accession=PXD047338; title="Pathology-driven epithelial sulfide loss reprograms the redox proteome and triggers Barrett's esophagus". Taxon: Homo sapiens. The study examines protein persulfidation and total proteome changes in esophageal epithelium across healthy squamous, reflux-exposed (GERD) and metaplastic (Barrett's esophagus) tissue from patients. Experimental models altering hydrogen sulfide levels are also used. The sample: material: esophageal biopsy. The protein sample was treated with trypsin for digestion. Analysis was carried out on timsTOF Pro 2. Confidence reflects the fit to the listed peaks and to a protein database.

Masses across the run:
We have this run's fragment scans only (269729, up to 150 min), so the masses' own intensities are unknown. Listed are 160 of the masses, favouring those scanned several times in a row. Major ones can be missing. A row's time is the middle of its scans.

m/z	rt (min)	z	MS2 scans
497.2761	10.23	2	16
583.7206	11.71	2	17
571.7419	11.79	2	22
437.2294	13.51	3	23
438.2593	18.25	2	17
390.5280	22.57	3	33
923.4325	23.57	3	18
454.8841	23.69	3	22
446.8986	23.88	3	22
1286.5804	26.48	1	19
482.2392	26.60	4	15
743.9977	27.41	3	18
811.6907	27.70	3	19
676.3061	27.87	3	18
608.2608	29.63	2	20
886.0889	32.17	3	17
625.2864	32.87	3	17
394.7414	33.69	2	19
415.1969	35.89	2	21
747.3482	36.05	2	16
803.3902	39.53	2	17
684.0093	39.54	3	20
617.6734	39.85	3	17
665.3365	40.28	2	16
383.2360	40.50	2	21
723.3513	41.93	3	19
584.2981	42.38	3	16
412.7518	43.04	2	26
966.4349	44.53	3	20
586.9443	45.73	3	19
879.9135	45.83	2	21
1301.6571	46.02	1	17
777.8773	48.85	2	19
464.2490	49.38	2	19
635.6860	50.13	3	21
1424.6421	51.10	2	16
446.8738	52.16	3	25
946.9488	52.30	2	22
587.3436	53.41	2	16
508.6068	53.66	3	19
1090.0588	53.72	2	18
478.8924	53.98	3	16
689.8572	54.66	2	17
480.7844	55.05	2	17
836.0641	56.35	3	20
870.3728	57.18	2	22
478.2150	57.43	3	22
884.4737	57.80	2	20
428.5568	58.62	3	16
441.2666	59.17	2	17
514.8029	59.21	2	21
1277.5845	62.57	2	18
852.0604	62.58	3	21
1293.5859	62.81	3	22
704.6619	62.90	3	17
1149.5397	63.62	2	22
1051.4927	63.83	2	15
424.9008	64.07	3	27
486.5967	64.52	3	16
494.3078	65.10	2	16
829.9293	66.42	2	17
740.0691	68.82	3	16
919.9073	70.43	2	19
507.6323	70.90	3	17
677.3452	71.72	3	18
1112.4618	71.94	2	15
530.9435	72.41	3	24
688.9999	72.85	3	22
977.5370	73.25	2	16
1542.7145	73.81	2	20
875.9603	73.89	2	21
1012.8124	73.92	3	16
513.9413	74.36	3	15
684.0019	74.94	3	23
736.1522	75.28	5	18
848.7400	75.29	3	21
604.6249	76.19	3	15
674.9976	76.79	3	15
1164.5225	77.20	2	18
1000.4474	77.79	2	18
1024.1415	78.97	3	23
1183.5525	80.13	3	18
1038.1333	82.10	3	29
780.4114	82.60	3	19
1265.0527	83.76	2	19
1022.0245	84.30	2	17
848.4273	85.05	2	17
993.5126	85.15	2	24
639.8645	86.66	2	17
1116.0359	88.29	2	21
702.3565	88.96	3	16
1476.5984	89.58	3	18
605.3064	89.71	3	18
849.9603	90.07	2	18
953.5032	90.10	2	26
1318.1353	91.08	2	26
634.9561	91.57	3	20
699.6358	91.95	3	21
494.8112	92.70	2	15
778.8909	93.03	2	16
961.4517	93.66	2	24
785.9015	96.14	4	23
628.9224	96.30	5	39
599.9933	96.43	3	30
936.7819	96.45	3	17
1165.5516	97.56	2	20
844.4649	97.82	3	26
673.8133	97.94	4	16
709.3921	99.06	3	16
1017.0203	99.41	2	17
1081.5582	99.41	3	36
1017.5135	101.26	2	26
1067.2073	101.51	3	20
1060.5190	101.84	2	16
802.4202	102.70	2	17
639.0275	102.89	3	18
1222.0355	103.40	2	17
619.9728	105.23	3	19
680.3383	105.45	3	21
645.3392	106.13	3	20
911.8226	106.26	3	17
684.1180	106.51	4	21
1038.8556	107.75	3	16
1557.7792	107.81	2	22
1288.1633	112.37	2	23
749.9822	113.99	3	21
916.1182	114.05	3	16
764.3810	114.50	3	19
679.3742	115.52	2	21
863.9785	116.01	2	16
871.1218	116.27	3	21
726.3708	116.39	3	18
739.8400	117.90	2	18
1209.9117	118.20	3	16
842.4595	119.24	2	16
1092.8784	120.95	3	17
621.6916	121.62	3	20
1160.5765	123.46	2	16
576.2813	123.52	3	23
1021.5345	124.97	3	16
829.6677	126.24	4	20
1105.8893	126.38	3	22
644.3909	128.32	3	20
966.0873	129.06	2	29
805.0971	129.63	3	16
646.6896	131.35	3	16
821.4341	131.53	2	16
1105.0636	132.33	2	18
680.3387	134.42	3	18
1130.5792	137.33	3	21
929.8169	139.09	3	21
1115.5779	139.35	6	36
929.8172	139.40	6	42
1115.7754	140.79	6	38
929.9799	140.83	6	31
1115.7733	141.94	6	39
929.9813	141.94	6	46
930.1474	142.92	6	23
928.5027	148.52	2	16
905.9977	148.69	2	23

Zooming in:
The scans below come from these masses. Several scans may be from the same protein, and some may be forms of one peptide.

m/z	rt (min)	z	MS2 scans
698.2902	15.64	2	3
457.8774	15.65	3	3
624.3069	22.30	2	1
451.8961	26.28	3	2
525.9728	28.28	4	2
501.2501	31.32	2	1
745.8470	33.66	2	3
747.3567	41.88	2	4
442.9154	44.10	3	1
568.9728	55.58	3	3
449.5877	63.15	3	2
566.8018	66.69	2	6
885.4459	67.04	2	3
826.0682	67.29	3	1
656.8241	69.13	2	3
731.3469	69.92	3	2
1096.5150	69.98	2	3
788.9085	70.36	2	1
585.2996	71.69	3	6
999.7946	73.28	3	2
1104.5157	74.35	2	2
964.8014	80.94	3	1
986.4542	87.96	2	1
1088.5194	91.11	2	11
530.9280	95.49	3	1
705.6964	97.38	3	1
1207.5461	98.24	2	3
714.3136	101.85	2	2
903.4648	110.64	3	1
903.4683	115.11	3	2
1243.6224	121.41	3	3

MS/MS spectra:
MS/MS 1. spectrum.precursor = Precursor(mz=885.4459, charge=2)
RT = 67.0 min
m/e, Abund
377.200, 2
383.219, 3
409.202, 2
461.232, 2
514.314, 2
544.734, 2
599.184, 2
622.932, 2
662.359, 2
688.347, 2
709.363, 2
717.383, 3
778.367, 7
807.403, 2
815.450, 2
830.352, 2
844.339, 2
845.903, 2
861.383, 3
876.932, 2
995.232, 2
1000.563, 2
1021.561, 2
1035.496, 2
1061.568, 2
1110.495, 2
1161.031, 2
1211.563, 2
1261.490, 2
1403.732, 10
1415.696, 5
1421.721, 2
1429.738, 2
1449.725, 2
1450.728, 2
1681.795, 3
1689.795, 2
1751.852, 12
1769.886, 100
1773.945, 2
First choice: no peptide assigned

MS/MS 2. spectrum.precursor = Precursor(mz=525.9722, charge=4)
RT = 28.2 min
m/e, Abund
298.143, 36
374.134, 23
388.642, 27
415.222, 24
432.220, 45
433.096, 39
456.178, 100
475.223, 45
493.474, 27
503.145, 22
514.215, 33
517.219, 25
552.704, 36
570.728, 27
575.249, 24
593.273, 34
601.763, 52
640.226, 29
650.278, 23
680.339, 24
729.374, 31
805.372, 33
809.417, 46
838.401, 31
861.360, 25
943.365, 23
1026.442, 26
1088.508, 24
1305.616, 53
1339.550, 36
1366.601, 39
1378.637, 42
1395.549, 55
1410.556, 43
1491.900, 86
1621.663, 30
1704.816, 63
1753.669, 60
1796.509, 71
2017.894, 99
First choice: no peptide assigned

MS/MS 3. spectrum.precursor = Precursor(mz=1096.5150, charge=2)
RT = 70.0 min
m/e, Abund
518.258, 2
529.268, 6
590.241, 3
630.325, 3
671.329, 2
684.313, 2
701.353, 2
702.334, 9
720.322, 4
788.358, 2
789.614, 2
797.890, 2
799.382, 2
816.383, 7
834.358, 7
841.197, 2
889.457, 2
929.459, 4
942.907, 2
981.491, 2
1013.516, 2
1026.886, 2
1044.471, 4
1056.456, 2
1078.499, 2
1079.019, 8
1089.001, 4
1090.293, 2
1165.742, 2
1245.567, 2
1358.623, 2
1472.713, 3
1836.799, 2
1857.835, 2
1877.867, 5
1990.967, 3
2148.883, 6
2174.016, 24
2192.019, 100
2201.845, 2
First choice: SDLGPSYGGW(ox)QVLDATPQER
Confidence in the match: toss-up
Source protein: Protein-glutamine gamma-glutamyltransferase E (TGM3, Q08188), if the peptide is right
Ions assigned: 529.268 y4, 630.325 y5, 671.329 y11-17(2+), 701.353 y6, 720.322 b7, 816.383 y7, 834.358 b9, 929.459 y8, 1044.471 y19-17(2+), 1245.567 b12-18, 1358.623 b13-18, 1472.713 y13, 2192.019 p

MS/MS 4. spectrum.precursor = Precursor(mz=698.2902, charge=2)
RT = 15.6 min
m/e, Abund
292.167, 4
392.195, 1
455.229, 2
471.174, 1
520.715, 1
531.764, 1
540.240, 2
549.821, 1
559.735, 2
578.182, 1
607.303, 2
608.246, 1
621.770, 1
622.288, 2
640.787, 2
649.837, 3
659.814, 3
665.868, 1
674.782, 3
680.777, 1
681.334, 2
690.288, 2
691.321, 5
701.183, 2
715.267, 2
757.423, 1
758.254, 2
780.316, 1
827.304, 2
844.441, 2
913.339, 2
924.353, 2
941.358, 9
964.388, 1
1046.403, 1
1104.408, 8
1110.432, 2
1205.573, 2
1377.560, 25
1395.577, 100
First choice: YKYPEGSDQER plus an aluminium ion in place of three protons (+23.958 Da), site not determined
Confidence in the match: long shot
Source protein: Protein-glutamine gamma-glutamyltransferase E (TGM3, Q08188), if the peptide is right
Ions assigned: 292.167 b2, 455.229 b3, 471.174 y8(2+), 608.246 y10-17(2+), 681.334 b5, 715.267 y6, 941.358 y8, 1104.408 y9, 1395.577 p

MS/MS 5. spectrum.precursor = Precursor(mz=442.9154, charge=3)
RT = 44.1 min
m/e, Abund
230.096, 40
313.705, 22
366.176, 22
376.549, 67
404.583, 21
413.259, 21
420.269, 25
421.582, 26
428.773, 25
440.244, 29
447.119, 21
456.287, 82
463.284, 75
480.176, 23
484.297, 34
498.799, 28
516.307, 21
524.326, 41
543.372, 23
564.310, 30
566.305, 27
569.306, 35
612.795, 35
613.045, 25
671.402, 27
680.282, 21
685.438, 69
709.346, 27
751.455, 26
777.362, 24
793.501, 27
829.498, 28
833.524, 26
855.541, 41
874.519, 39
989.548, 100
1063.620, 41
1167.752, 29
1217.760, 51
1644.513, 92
First choice: SLHDAIM(ox)IVRR
Confidence in the match: very likely
Source protein: T-complex protein 1 subunit eta (CCT7, Q99832)
Ions assigned: 413.259 y3-17, 421.582 p-64(3+), 543.372 y4, 874.519 y7, 989.548 y8

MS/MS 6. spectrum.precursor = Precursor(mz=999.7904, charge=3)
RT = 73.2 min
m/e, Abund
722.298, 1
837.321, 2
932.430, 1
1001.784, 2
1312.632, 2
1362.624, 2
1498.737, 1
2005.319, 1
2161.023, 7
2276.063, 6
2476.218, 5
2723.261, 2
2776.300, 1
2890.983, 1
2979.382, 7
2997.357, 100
First choice: DSATM(ox)SLDPEEEAEHPIKISYAQYEK
Confidence in the match: toss-up
Source protein: Protein-glutamine gamma-glutamyltransferase E (TGM3, Q08188), if the peptide is right
Ions assigned: 722.298 b7, 837.321 b8, 932.430 y24(3+), 1362.624 y23(2+), 2161.023 y18, 2276.063 y19, 2997.357 p

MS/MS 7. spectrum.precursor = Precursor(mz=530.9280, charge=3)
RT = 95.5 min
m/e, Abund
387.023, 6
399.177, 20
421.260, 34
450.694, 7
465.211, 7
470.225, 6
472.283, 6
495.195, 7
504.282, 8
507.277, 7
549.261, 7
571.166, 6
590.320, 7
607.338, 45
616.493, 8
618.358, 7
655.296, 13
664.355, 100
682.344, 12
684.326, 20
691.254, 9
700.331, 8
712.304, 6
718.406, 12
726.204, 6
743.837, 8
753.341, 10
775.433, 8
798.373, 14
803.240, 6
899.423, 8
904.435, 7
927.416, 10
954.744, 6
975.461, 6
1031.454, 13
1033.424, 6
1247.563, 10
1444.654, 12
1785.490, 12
First choice: NFHVWNEGWFVR
Confidence in the match: near certain
Source protein: Protein-glutamine gamma-glutamyltransferase E (TGM3, Q08188)
Ions assigned: 399.177 b3, 421.260 y3, 590.320 y4-17, 607.338 y4, 664.355 y5, 684.326 b5, 798.373 b6, 899.423 a7, 927.416 b7

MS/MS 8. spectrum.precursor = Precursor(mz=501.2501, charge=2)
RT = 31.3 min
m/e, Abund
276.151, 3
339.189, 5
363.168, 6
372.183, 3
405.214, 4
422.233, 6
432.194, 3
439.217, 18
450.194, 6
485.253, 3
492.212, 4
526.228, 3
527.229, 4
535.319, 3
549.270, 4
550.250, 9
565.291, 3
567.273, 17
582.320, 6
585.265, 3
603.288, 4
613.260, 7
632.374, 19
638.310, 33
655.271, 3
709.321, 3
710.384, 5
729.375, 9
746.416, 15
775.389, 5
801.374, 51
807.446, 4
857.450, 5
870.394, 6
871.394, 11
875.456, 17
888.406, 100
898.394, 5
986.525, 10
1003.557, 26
First choice: ISYAQYEK
Confidence in the match: near certain
Source protein: Protein-glutamine gamma-glutamyltransferase E (TGM3, Q08188)
Ions assigned: 276.151 y2, 439.217 y3, 450.194 SYAQ internal, 526.228 YAQY internal, 549.270 y4-18, 550.250 y4-17, 567.273 y4, 638.310 y5, 709.321 b6-17, 801.374 y6, 870.394 y7-18, 888.406 y7

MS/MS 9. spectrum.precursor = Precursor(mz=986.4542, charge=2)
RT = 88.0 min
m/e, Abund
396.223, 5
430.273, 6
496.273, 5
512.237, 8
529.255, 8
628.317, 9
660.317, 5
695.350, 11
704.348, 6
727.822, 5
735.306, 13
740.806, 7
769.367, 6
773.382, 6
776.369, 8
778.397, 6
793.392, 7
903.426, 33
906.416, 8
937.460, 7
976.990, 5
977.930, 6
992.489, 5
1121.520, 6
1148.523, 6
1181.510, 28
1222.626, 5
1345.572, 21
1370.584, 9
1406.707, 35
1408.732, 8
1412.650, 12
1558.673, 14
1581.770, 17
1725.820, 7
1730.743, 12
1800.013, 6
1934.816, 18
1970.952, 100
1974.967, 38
First choice: NLSVDVYYDPM(ox)GNP(ox)LDK
Confidence in the match: long shot
Lower-ranked matches: NLSVDVYYDP(ox)M(ox)GNPLDK (long shot)
Source protein: Protein-glutamine gamma-glutamyltransferase E (TGM3, Q08188), if the peptide is right
Ions assigned for the leading candidate: 396.223 b4-18, 512.237 b5-17, 529.255 b5, 773.382 b7-18, 903.426 y8, 977.930 p-17(2+), 1148.523 b10-18, 1181.510 y10, 1370.584 b12, 1558.673 y13

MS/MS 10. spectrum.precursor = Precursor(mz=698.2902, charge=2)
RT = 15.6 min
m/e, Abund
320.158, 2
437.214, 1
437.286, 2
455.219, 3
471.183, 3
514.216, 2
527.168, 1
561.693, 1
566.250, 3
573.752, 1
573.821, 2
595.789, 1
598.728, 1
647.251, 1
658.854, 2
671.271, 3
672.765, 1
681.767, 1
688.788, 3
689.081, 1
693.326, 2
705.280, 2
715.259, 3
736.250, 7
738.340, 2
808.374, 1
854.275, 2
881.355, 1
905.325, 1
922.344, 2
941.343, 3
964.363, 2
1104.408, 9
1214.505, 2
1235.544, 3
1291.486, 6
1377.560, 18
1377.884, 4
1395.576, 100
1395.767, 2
First choice: YKYPEGSDQER with an aluminium ion in place of three protons (+23.958 Da); the site is not settled
Confidence in the match: toss-up
Source protein: Protein-glutamine gamma-glutamyltransferase E (TGM3, Q08188), if the peptide is right
Ions assigned: 437.214 b3-18, 471.183 y8(2+), 705.280 b5, 941.343 y8, 964.363 b8, 1104.408 y9, 1214.505 y10-18, 1395.576 p

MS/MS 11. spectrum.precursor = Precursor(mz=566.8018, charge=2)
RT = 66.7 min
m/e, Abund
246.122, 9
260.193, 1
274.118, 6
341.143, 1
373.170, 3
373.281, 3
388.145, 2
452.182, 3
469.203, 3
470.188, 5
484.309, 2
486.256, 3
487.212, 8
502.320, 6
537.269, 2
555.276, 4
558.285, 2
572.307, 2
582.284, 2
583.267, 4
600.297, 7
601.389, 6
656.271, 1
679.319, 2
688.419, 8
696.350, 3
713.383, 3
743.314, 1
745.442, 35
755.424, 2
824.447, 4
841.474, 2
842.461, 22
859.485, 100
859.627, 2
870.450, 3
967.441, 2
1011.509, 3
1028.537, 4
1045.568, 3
First choice: SWNGSVEILK
Confidence in the match: near certain
Source protein: Protein-glutamine gamma-glutamyltransferase E (TGM3, Q08188)
Ions assigned: 246.122 a2, 260.193 y2, 274.118 b2, 373.170 GSVE internal, 373.281 y3, 484.309 y4-18, 502.320 y4, 558.285 p-17(2+), 601.389 y5, 688.419 y6, 745.442 y7, 841.474 y8-18, 842.461 y8-17, 859.485 y8, 1028.537 y9-17, 1045.568 y9

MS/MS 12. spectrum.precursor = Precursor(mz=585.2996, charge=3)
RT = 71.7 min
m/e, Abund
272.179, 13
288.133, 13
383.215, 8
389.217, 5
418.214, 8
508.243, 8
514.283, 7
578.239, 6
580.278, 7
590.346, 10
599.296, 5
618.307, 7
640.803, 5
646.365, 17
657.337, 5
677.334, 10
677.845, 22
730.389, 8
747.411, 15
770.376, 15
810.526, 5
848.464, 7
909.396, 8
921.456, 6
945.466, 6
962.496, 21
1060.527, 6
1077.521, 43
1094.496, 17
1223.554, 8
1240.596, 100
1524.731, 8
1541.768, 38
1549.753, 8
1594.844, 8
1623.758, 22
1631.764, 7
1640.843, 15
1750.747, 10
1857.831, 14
First choice: ITWLYDNTTGKQWK
Confidence in the match: near certain
Source protein: Protein-glutamine gamma-glutamyltransferase E (TGM3, Q08188)
Ions assigned: 288.133 TW internal, 646.365 y5, 677.334 y11(2+), 730.389 y6-17, 747.411 y6, 770.376 y12(2+), 848.464 y7, 945.466 y8-17, 962.496 y8, 1077.521 y9, 1223.554 y10-17, 1240.596 y10, 1623.758 y13-17

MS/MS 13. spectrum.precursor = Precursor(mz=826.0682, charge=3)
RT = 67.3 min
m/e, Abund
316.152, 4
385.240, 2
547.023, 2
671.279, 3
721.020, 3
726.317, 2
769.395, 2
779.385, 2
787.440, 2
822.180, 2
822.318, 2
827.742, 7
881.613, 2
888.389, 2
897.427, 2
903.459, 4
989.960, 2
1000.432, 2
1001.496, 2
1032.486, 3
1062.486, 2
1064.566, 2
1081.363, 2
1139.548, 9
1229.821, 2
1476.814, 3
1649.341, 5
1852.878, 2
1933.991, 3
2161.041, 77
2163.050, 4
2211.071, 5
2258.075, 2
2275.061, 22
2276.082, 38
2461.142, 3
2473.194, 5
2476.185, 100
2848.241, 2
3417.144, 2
First choice: SLDPEEEAEHPIKISYAQYEK
Confidence in the match: likely
Source protein: Protein-glutamine gamma-glutamyltransferase E (TGM3, Q08188), if the peptide is right
Ions assigned: 316.152 b3, 671.279 b6, 721.020 y18(3+), 903.459 y15(2+), 1001.496 y8, 1032.486 y17(2+), 1476.814 y12, 2161.041 y18, 2258.075 y19-18, 2276.082 y19, 2476.185 p

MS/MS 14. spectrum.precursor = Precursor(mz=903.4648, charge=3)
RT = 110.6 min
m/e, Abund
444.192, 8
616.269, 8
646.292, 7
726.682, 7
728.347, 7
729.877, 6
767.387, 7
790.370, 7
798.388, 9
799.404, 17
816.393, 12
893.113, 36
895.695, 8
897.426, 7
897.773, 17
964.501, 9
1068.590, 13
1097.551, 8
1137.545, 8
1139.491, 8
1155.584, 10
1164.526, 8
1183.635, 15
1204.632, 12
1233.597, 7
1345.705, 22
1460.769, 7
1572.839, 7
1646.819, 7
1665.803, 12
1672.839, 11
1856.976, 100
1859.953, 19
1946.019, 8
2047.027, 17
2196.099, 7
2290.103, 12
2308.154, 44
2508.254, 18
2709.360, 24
First choice: TVTVNM(ox)TAW(ox)TIIYNGTLVHEVWK
Confidence in the match: toss-up
Source protein: Protein-glutamine gamma-glutamyltransferase E (TGM3, Q08188), if the peptide is right
Ions assigned: 729.877 y12(2+), 816.393 b8-18, 897.773 p-17(3+), 964.501 y16-18(2+), 1068.590 y9, 1097.551 y18(2+), 1137.545 b10, 1233.597 b11-17, 1345.705 y11, 1856.976 y15-18, 1946.019 y16, 2047.027 y17, 2290.103 y19-18, 2308.154 y19, 2508.254 y21

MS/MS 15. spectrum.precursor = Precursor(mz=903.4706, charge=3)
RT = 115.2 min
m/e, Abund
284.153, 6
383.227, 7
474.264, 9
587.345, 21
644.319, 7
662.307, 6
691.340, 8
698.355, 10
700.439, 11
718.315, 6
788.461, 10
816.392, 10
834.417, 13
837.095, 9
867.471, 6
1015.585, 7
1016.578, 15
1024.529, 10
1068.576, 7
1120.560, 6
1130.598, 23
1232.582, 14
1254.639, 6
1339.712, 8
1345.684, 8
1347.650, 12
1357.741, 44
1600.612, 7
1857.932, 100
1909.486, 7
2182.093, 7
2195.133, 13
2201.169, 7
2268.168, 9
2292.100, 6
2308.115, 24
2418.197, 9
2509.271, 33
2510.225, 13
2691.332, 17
First choice: TVTVNM(ox)TAW(ox)TIIYNGTLVHEVWK
Confidence in the match: long shot
Source protein: Protein-glutamine gamma-glutamyltransferase E (TGM3, Q08188), if the peptide is right
Ions assigned: 284.153 b3-18, 383.227 b4-18, 644.319 b6-18, 662.307 b6, 698.355 y5, 816.392 b8-18, 834.417 b8, 1068.576 y9, 1232.582 b11-18, 1254.639 y21(2+), 1345.684 y11, 1857.932 y15-17, 2308.115 y19

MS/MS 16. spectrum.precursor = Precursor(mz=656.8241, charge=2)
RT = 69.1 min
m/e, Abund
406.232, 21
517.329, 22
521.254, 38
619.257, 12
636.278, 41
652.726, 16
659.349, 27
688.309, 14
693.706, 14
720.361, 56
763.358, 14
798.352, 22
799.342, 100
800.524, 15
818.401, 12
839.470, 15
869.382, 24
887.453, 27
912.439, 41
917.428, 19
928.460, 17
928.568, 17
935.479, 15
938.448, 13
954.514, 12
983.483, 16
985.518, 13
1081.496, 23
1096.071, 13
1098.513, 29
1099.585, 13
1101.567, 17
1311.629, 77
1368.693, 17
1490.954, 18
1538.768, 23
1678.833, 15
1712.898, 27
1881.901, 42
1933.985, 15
Compared with scan 12, the neutral mass is about 441.24 Da lighter. Moved by the same mass: that scan's y8 to 521.254 (y5 here), y9 to 636.278 (y6 here), y10 to 799.342 (y7 here).
First choice: ITWLYDN(deam)TTGK
Confidence in the match: very likely
Source protein: Protein-glutamine gamma-glutamyltransferase E (TGM3, Q08188)
Ions assigned: 406.232 y4, 521.254 y5, 619.257 y6-17, 636.278 y6, 659.349 b5-18, 799.342 y7, 912.439 y8, 1081.496 y9-17, 1098.513 y9

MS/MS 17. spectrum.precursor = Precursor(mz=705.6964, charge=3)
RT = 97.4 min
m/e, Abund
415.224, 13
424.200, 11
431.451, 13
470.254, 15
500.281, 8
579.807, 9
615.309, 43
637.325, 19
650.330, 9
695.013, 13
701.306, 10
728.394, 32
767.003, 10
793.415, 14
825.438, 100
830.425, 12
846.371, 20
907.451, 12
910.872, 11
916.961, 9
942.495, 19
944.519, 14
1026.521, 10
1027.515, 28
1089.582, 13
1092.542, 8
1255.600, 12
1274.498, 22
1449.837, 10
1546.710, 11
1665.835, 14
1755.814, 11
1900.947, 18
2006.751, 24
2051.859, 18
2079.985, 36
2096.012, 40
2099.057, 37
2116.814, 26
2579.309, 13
First choice: KPVNVQM(diox)LFSNPLDEPVR
Confidence in the match: long shot
Source protein: Protein-glutamine gamma-glutamyltransferase E (TGM3, Q08188), if the peptide is right
Ions assigned: 470.254 y8(2+), 500.281 y4, 579.807 b10-18(2+), 615.309 y5, 637.325 b11-17(2+), 728.394 y6, 825.438 y7, 942.495 b8, 1026.521 y9, 1089.582 b9

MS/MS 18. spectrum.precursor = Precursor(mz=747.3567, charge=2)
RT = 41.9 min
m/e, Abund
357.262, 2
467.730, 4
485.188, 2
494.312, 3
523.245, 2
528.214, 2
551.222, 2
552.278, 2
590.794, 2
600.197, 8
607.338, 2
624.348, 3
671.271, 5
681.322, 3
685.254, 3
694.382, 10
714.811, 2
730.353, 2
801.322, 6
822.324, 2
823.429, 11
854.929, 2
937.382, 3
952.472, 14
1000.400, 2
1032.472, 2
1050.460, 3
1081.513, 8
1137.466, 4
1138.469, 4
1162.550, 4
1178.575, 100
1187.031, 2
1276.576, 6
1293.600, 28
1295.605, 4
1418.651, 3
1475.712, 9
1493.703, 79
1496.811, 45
First choice: SLDPEEEAEHPIK
Confidence in the match: near certain
Source protein: Protein-glutamine gamma-glutamyltransferase E (TGM3, Q08188)
Ions assigned: 467.730 y8-18(2+), 485.188 PEEE internal, 494.312 y4, 694.382 y6, 823.429 y7, 952.472 y8, 1000.400 b9, 1081.513 y9, 1137.466 b10, 1138.469 b10 isotope, 1178.575 y10, 1276.576 y11-17, 1293.600 y11, 1493.703 p

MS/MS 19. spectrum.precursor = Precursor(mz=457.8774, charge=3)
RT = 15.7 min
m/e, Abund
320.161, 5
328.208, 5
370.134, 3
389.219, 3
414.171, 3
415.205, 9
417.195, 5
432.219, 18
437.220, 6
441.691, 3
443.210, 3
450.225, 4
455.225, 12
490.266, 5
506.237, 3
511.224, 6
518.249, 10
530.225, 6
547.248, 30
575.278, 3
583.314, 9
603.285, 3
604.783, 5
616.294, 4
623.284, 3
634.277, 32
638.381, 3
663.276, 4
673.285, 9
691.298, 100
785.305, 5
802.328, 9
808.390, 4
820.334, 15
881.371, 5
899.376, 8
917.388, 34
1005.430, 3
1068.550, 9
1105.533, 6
First choice: YKYPEGSDQER
Confidence in the match: near certain
Source protein: Protein-glutamine gamma-glutamyltransferase E (TGM3, Q08188)
Ions assigned: 389.219 KYP internal, 432.219 y3, 437.220 b3-18, 455.225 b3, 530.225 y4-17, 547.248 y4, 604.783 y10(2+), 634.277 y5, 673.285 y6-18, 691.298 y6, 802.328 y7-18, 820.334 y7, 899.376 y8-18, 917.388 y8

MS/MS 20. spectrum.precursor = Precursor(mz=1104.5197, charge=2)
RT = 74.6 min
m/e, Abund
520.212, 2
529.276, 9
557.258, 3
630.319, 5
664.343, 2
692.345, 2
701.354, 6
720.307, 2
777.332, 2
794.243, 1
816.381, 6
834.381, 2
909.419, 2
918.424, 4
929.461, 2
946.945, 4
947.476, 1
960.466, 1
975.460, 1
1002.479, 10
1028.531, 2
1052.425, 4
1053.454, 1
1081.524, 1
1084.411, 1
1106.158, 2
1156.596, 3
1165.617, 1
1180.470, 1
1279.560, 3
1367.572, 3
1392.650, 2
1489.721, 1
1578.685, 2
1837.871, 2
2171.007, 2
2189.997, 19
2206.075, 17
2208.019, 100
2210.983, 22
First choice: SDLGPSYGGW(diox)QVLDATPQER
Confidence in the match: very likely
Source protein: Protein-glutamine gamma-glutamyltransferase E (TGM3, Q08188)
Ions assigned: 529.276 y4, 557.258 b6, 630.319 y5, 701.354 y6, 720.307 b7, 777.332 b8, 816.381 y7, 909.419 y16-18(2+), 918.424 y16(2+), 929.461 y8, 946.945 y17(2+), 1028.531 y9, 1052.425 b10, 1156.596 y10, 1180.470 b11, 1279.560 b12, 1392.650 b13, 1578.685 b15, 2208.019 p

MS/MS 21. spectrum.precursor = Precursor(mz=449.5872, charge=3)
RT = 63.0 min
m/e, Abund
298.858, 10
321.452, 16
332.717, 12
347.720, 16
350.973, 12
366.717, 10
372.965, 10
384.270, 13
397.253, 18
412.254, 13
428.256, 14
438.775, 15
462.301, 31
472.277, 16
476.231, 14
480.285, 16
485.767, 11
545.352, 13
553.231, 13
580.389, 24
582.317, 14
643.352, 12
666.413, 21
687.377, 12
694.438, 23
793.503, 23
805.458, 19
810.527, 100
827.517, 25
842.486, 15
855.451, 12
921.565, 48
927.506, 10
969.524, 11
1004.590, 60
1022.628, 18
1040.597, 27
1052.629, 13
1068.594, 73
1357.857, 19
First choice: VRKPVNVQM(ox)LF
Confidence in the match: very likely
Source protein: Protein-glutamine gamma-glutamyltransferase E (TGM3, Q08188)
Ions assigned: 347.720 b6(2+), 384.270 b3, 397.253 b7(2+), 428.256 p-64(3+), 580.389 b5, 694.438 b6, 793.503 b7, 921.565 b8, 1004.590 b9-64, 1040.597 a9, 1068.594 b9

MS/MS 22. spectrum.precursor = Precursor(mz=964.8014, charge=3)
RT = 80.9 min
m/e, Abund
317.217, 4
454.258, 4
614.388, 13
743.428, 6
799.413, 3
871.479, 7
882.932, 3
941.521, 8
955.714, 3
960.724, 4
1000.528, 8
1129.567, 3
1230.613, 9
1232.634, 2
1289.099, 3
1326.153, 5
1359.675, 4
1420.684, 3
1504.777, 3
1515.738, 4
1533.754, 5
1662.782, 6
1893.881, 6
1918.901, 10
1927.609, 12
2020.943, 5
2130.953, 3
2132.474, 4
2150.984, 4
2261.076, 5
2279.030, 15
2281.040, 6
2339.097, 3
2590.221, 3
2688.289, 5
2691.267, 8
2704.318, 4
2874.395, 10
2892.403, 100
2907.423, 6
First choice: LKPN(deam)TPFAATSSM(ox)GLETEEQEPSIIGK
Confidence in the match: likely
Source protein: Protein-glutamine gamma-glutamyltransferase E (TGM3, Q08188), if the peptide is right
Ions assigned: 317.217 y3, 454.258 b4, 614.388 y6, 743.428 y7, 871.479 y8, 941.521 b9, 1000.528 y9, 1129.567 b11, 1230.613 y11, 1359.675 y12, 1420.684 b14, 1515.738 b15-18, 1533.754 b15, 1662.782 b16, 2279.030 b21, 2892.403 p

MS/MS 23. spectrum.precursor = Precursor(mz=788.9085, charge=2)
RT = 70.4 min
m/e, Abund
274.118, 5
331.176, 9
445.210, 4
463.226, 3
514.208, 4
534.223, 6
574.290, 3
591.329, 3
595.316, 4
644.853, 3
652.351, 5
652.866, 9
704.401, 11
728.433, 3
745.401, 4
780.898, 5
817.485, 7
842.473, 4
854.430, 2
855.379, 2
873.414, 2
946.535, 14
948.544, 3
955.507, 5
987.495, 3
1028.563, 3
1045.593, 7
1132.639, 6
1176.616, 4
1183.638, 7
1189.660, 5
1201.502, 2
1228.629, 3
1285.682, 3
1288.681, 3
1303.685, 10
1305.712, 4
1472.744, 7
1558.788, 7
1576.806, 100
Compared with scan 11, the neutral mass is about 444.21 Da heavier. The peaks in common include scan 11's b2. Shifted by that mass: that scan's y2 to 704.401 (y5 here), y3 to 817.485 (y6 here), y4 to 946.535 (y7 here), y5 to 1045.593 (y8 here), y6 to 1132.639 (y9 here).
First choice: SWNGSVEILKNW(ox)K
Confidence in the match: likely
Source protein: Protein-glutamine gamma-glutamyltransferase E (TGM3, Q08188), if the peptide is right
Ions assigned: 274.118 b2, 331.176 y2-18, 463.226 y3, 514.208 b5-18, 574.290 y4-17, 591.329 y4, 652.351 y11(2+), 704.401 y5, 745.401 y12(2+), 817.485 y6, 873.414 b8, 946.535 y7, 1028.563 y8-17, 1045.593 y8, 1132.639 y9, 1189.660 y10, 1228.629 b11, 1285.682 y11-18, 1303.685 y11, 1472.744 y12-17, 1576.806 p

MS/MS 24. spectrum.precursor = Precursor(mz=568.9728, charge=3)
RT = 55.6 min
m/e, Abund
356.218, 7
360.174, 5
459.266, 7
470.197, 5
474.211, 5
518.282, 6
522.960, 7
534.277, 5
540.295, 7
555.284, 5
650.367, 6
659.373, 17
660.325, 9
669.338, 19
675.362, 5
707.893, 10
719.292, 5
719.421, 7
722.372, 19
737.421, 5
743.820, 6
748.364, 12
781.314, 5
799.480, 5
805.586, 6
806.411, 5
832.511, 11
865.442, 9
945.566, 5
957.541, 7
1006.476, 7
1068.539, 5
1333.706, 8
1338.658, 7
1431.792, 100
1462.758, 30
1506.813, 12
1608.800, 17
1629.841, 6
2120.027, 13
First choice: SWNGSVEILKNW(ox)KK
Confidence in the match: long shot
Source protein: Protein-glutamine gamma-glutamyltransferase E (TGM3, Q08188), if the peptide is right
Ions assigned: 356.218 EIL internal, 650.367 y11-18(2+), 659.373 y11(2+), 707.893 y12-17(2+), 719.421 y5, 832.511 y6, 1431.792 y12

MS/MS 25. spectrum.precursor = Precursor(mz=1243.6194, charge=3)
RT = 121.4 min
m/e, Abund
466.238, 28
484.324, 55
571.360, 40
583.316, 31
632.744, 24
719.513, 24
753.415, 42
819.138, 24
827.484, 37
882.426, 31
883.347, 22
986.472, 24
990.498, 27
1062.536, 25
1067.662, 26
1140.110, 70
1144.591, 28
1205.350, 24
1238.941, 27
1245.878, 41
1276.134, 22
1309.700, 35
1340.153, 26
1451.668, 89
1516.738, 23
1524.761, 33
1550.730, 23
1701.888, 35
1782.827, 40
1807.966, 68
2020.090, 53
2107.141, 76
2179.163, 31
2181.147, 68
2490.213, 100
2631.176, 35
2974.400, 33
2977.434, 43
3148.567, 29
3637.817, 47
First choice: AQAALQAVNSVQSGNLALAASAAAVDAGM(ox)AM(diox)AGQSPVLR
Confidence in the match: toss-up
Source protein: Polypyrimidine tract-binding protein 1 (PTBP1, P26599), if the peptide is right
Ions assigned: 484.324 y4, 571.360 y5, 583.316 b6, 753.415 b8, 827.484 y8, 882.426 y18(2+), 990.498 y9, 1451.668 y14, 1550.730 y15, 1807.966 b19, 2179.163 b24

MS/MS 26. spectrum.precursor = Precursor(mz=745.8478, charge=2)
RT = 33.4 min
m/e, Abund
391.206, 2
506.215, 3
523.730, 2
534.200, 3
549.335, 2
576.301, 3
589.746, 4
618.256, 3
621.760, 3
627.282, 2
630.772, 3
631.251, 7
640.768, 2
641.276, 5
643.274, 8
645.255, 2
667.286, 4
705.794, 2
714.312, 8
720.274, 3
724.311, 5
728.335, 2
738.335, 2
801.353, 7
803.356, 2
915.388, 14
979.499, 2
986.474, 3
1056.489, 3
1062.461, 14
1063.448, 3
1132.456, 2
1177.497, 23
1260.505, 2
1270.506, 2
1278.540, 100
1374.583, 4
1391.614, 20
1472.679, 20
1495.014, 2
First choice: VITN(deam)FNSAHDTDR
Confidence in the match: near certain
Source protein: Protein-glutamine gamma-glutamyltransferase E (TGM3, Q08188)
Ions assigned: 506.215 y4, 576.301 b5, 630.772 y11-18(2+), 631.251 y11-17(2+), 643.274 y5, 714.312 y6, 801.353 y7, 915.388 y8, 1062.461 y9, 1177.497 y10, 1260.505 y11-18, 1278.540 y11, 1374.583 y12-17, 1391.614 y12

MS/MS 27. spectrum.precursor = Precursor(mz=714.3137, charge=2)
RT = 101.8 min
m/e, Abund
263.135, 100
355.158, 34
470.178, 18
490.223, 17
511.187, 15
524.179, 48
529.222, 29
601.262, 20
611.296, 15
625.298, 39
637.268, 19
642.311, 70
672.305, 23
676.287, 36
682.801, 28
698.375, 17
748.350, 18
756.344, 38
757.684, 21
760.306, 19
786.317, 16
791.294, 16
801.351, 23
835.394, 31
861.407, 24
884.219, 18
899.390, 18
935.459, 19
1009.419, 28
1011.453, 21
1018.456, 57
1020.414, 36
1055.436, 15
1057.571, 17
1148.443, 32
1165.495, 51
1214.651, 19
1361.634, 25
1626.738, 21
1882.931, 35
First choice: EGDVQLNFDM(ox)PF
Confidence in the match: toss-up
Source protein: Protein-glutamine gamma-glutamyltransferase E (TGM3, Q08188), if the peptide is right
Ions assigned: 263.135 y2, 524.179 NFDM(ox) internal, 529.222 b5, 642.311 b6, 756.344 b7, 786.317 y6, 835.394 y7-64, 899.390 y7, 1018.456 b9, 1148.443 b10-17, 1165.495 b10

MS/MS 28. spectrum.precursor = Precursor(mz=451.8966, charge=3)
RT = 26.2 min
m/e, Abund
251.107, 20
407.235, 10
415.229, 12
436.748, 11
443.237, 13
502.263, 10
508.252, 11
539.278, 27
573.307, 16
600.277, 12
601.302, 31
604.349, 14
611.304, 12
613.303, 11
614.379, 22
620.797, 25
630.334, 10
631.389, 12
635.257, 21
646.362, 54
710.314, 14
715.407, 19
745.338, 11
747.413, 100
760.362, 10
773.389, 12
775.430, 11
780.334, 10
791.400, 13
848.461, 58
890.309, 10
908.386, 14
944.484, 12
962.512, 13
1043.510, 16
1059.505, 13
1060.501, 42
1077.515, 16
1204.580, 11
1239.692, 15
Compared with scan 12, this peptide measures about 400.21 Da lighter. Shared peaks include scan 12's y5, y6, y7, y8 and y9.
First choice: LYDNTTGKQWK
Confidence in the match: near certain
Source protein: Protein-glutamine gamma-glutamyltransferase E (TGM3, Q08188)
Ions assigned: 415.229 TGKQ internal, 443.237 y3-18, 539.278 y9(2+), 620.797 y10(2+), 646.362 y5, 747.413 y6, 848.461 y7, 944.484 y8-18, 962.512 y8, 1059.505 y9-18, 1060.501 y9-17, 1077.515 y9

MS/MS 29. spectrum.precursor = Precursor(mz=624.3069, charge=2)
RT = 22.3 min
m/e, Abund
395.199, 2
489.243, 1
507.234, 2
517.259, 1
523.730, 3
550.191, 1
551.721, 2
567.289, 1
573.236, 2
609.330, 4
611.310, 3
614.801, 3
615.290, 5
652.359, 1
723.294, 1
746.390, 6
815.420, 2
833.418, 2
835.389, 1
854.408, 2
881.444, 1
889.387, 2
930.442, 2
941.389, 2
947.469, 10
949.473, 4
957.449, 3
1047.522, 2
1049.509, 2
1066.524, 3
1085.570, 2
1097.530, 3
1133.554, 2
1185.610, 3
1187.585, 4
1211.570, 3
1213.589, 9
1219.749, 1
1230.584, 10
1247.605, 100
First choice: NSVNSHTIGRY
Confidence in the match: near certain
Source protein: Protein-glutamine gamma-glutamyltransferase E (TGM3, Q08188)
Ions assigned: 395.199 y3, 567.289 y10(2+), 609.330 y5, 615.290 p-18(2+), 723.294 b7-17, 746.390 y6, 815.420 y7-18, 833.418 y7, 835.389 b8-18, 930.442 y8-17, 947.469 y8, 1049.509 b10-17, 1066.524 b10, 1133.554 y10, 1247.605 p

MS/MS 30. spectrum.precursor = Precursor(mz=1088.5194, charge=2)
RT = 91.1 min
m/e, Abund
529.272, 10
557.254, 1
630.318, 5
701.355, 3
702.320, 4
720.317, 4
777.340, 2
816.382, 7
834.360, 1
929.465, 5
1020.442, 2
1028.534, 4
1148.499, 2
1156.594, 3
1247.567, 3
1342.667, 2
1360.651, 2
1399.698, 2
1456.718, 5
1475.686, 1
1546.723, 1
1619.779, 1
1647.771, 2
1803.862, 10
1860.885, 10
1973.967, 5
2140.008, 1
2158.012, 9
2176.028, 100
Relative to scan 20, the neutral mass is about 32.00 Da lighter. Shared peaks include that scan's b8, y4, y5, y6, y7, y8, y9 and y10. Shifted by that mass: scan 20's b10 to 1020.442, b12 to 1247.567, b13 to 1360.651.
First choice: SDLGPSYGGWQVLDATPQER
Confidence in the match: near certain
Source protein: Protein-glutamine gamma-glutamyltransferase E (TGM3, Q08188)
Ions assigned: 529.272 y4, 557.254 b6, 630.318 y5, 701.355 y6, 720.317 b7, 777.340 b8, 816.382 y7, 834.360 b9, 929.465 y8, 1020.442 b10, 1028.534 y9, 1148.499 b11, 1156.594 y10, 1247.567 b12, 1342.667 y11, 1360.651 b13, 1399.698 y12, 1456.718 y13, 1475.686 b14, 1546.723 b15, 1619.779 y14, 1647.771 b16, 1803.862 y16, 1860.885 y17, 1973.967 y18, 2176.028 p

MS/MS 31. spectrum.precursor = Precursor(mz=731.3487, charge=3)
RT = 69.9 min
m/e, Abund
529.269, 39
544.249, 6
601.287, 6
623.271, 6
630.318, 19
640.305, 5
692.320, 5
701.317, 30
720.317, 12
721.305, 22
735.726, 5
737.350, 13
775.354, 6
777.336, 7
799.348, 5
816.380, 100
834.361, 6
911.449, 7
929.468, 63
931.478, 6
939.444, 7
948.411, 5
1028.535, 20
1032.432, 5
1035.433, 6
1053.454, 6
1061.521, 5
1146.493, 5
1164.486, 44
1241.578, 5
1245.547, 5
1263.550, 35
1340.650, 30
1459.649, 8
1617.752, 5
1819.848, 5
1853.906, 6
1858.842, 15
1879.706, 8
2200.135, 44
First choice: SDLGPSYGGW(ox)QVLDATPQER
Confidence in the match: toss-up
Source protein: Protein-glutamine gamma-glutamyltransferase E (TGM3, Q08188), if the peptide is right
Ions assigned: 529.269 y4, 630.318 y5, 692.320 a7, 720.317 b7, 777.336 b8, 799.348 y7-17, 816.380 y7, 834.361 b9, 911.449 y8-18, 929.468 y8, 1028.535 y9, 1164.486 b11, 1245.547 b12-18, 1263.550 b12, 1340.650 y11-18, 1617.752 y14-18, 1819.848 y16, 1858.842 y17-18

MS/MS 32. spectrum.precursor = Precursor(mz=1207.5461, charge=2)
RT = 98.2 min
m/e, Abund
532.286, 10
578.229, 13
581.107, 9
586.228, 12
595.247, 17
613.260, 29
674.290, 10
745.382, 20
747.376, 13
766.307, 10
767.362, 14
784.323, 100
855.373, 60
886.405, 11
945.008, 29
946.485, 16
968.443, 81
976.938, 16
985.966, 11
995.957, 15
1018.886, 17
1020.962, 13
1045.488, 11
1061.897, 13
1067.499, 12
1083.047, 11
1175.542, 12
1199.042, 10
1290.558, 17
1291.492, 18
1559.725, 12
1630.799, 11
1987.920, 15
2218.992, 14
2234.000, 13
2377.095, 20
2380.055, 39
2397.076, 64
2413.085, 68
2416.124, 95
First choice: VLSAM(ox)INSNDDNGVLAGNWSGTY
Confidence in the match: very likely
Source protein: Protein-glutamine gamma-glutamyltransferase E (TGM3, Q08188)
Ions assigned: 595.247 y5-18, 613.260 y5, 745.382 b7, 766.307 y7-18, 784.323 y7, 855.373 y8, 946.485 b9, 968.443 y9, 1067.499 y10, 1175.542 p-64(2+), 1199.042 p-17(2+), 1290.558 b12, 1559.725 b15, 1630.799 b16, 1987.920 b19

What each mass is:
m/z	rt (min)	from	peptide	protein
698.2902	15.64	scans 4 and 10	YKYPEGSDQER with an aluminium ion in place of three protons (+23.958 Da) (unlocalised) (only a guess)	TGM3, if the peptide is right
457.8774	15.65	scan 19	YKYPEGSDQER	TGM3
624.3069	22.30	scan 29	NSVNSHTIGRY	TGM3
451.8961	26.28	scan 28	LYDNTTGKQWK	TGM3
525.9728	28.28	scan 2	unknown	-
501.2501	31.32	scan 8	ISYAQYEK	TGM3
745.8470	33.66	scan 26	VITN(deam)FNSAHDTDR	TGM3
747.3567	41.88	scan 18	SLDPEEEAEHPIK	TGM3
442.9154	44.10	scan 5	SLHDAIM(ox)IVRR	CCT7
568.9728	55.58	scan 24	SWNGSVEILKNW(ox)KK (only a guess)	TGM3, if the peptide is right
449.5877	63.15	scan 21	VRKPVNVQM(ox)LF	TGM3
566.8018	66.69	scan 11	SWNGSVEILK	TGM3
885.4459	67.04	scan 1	unknown	-
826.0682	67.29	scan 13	SLDPEEEAEHPIKISYAQYEK (uncertain)	TGM3, if the peptide is right
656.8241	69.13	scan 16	ITWLYDN(deam)TTGK	TGM3
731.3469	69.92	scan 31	SDLGPSYGGW(ox)QVLDATPQER (only a guess)	TGM3, if the peptide is right
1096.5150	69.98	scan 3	SDLGPSYGGW(ox)QVLDATPQER (only a guess)	TGM3, if the peptide is right
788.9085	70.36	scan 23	SWNGSVEILKNW(ox)K (uncertain)	TGM3, if the peptide is right
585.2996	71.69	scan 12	ITWLYDNTTGKQWK	TGM3
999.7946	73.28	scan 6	DSATM(ox)SLDPEEEAEHPIKISYAQYEK (uncertain)	TGM3, if the peptide is right
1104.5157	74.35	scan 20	SDLGPSYGGW(diox)QVLDATPQER	TGM3
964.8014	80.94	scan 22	LKPN(deam)TPFAATSSM(ox)GLETEEQEPSIIGK (uncertain)	TGM3, if the peptide is right
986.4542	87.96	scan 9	NLSVDVYYDPM(ox)GNP(ox)LDK (only a guess)	TGM3, if the peptide is right
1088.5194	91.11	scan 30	SDLGPSYGGWQVLDATPQER	TGM3
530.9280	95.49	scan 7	NFHVWNEGWFVR	TGM3
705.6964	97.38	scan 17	KPVNVQM(diox)LFSNPLDEPVR (only a guess)	TGM3, if the peptide is right
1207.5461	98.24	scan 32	VLSAM(ox)INSNDDNGVLAGNWSGTY	TGM3
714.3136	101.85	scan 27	EGDVQLNFDM(ox)PF (uncertain)	TGM3, if the peptide is right
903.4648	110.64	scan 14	TVTVNM(ox)TAW(ox)TIIYNGTLVHEVWK (only a guess)	TGM3, if the peptide is right
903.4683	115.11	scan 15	TVTVNM(ox)TAW(ox)TIIYNGTLVHEVWK (only a guess)	TGM3, if the peptide is right
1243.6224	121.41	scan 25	AQAALQAVNSVQSGNLALAASAAAVDAGM(ox)AM(diox)AGQSPVLR (only a guess)	PTBP1, if the peptide is right

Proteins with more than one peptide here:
- Scans 7, 8, 11, 12, 16, 18, 19, 20, 21, 26, 28, 29, 30 and 32: 13 peptides of Protein-glutamine gamma-glutamyltransferase E (TGM3, Q08188). These scans cover residues 219-241, 249-258, 293-305, 329-360, 398-422, 440-450, 542-562 and 607-617 of its 693 residues. Scans 3, 4, 6, 9, 10, 13, 14, 15, 17, 22, 23, 24, 27 and 31 may belong here too.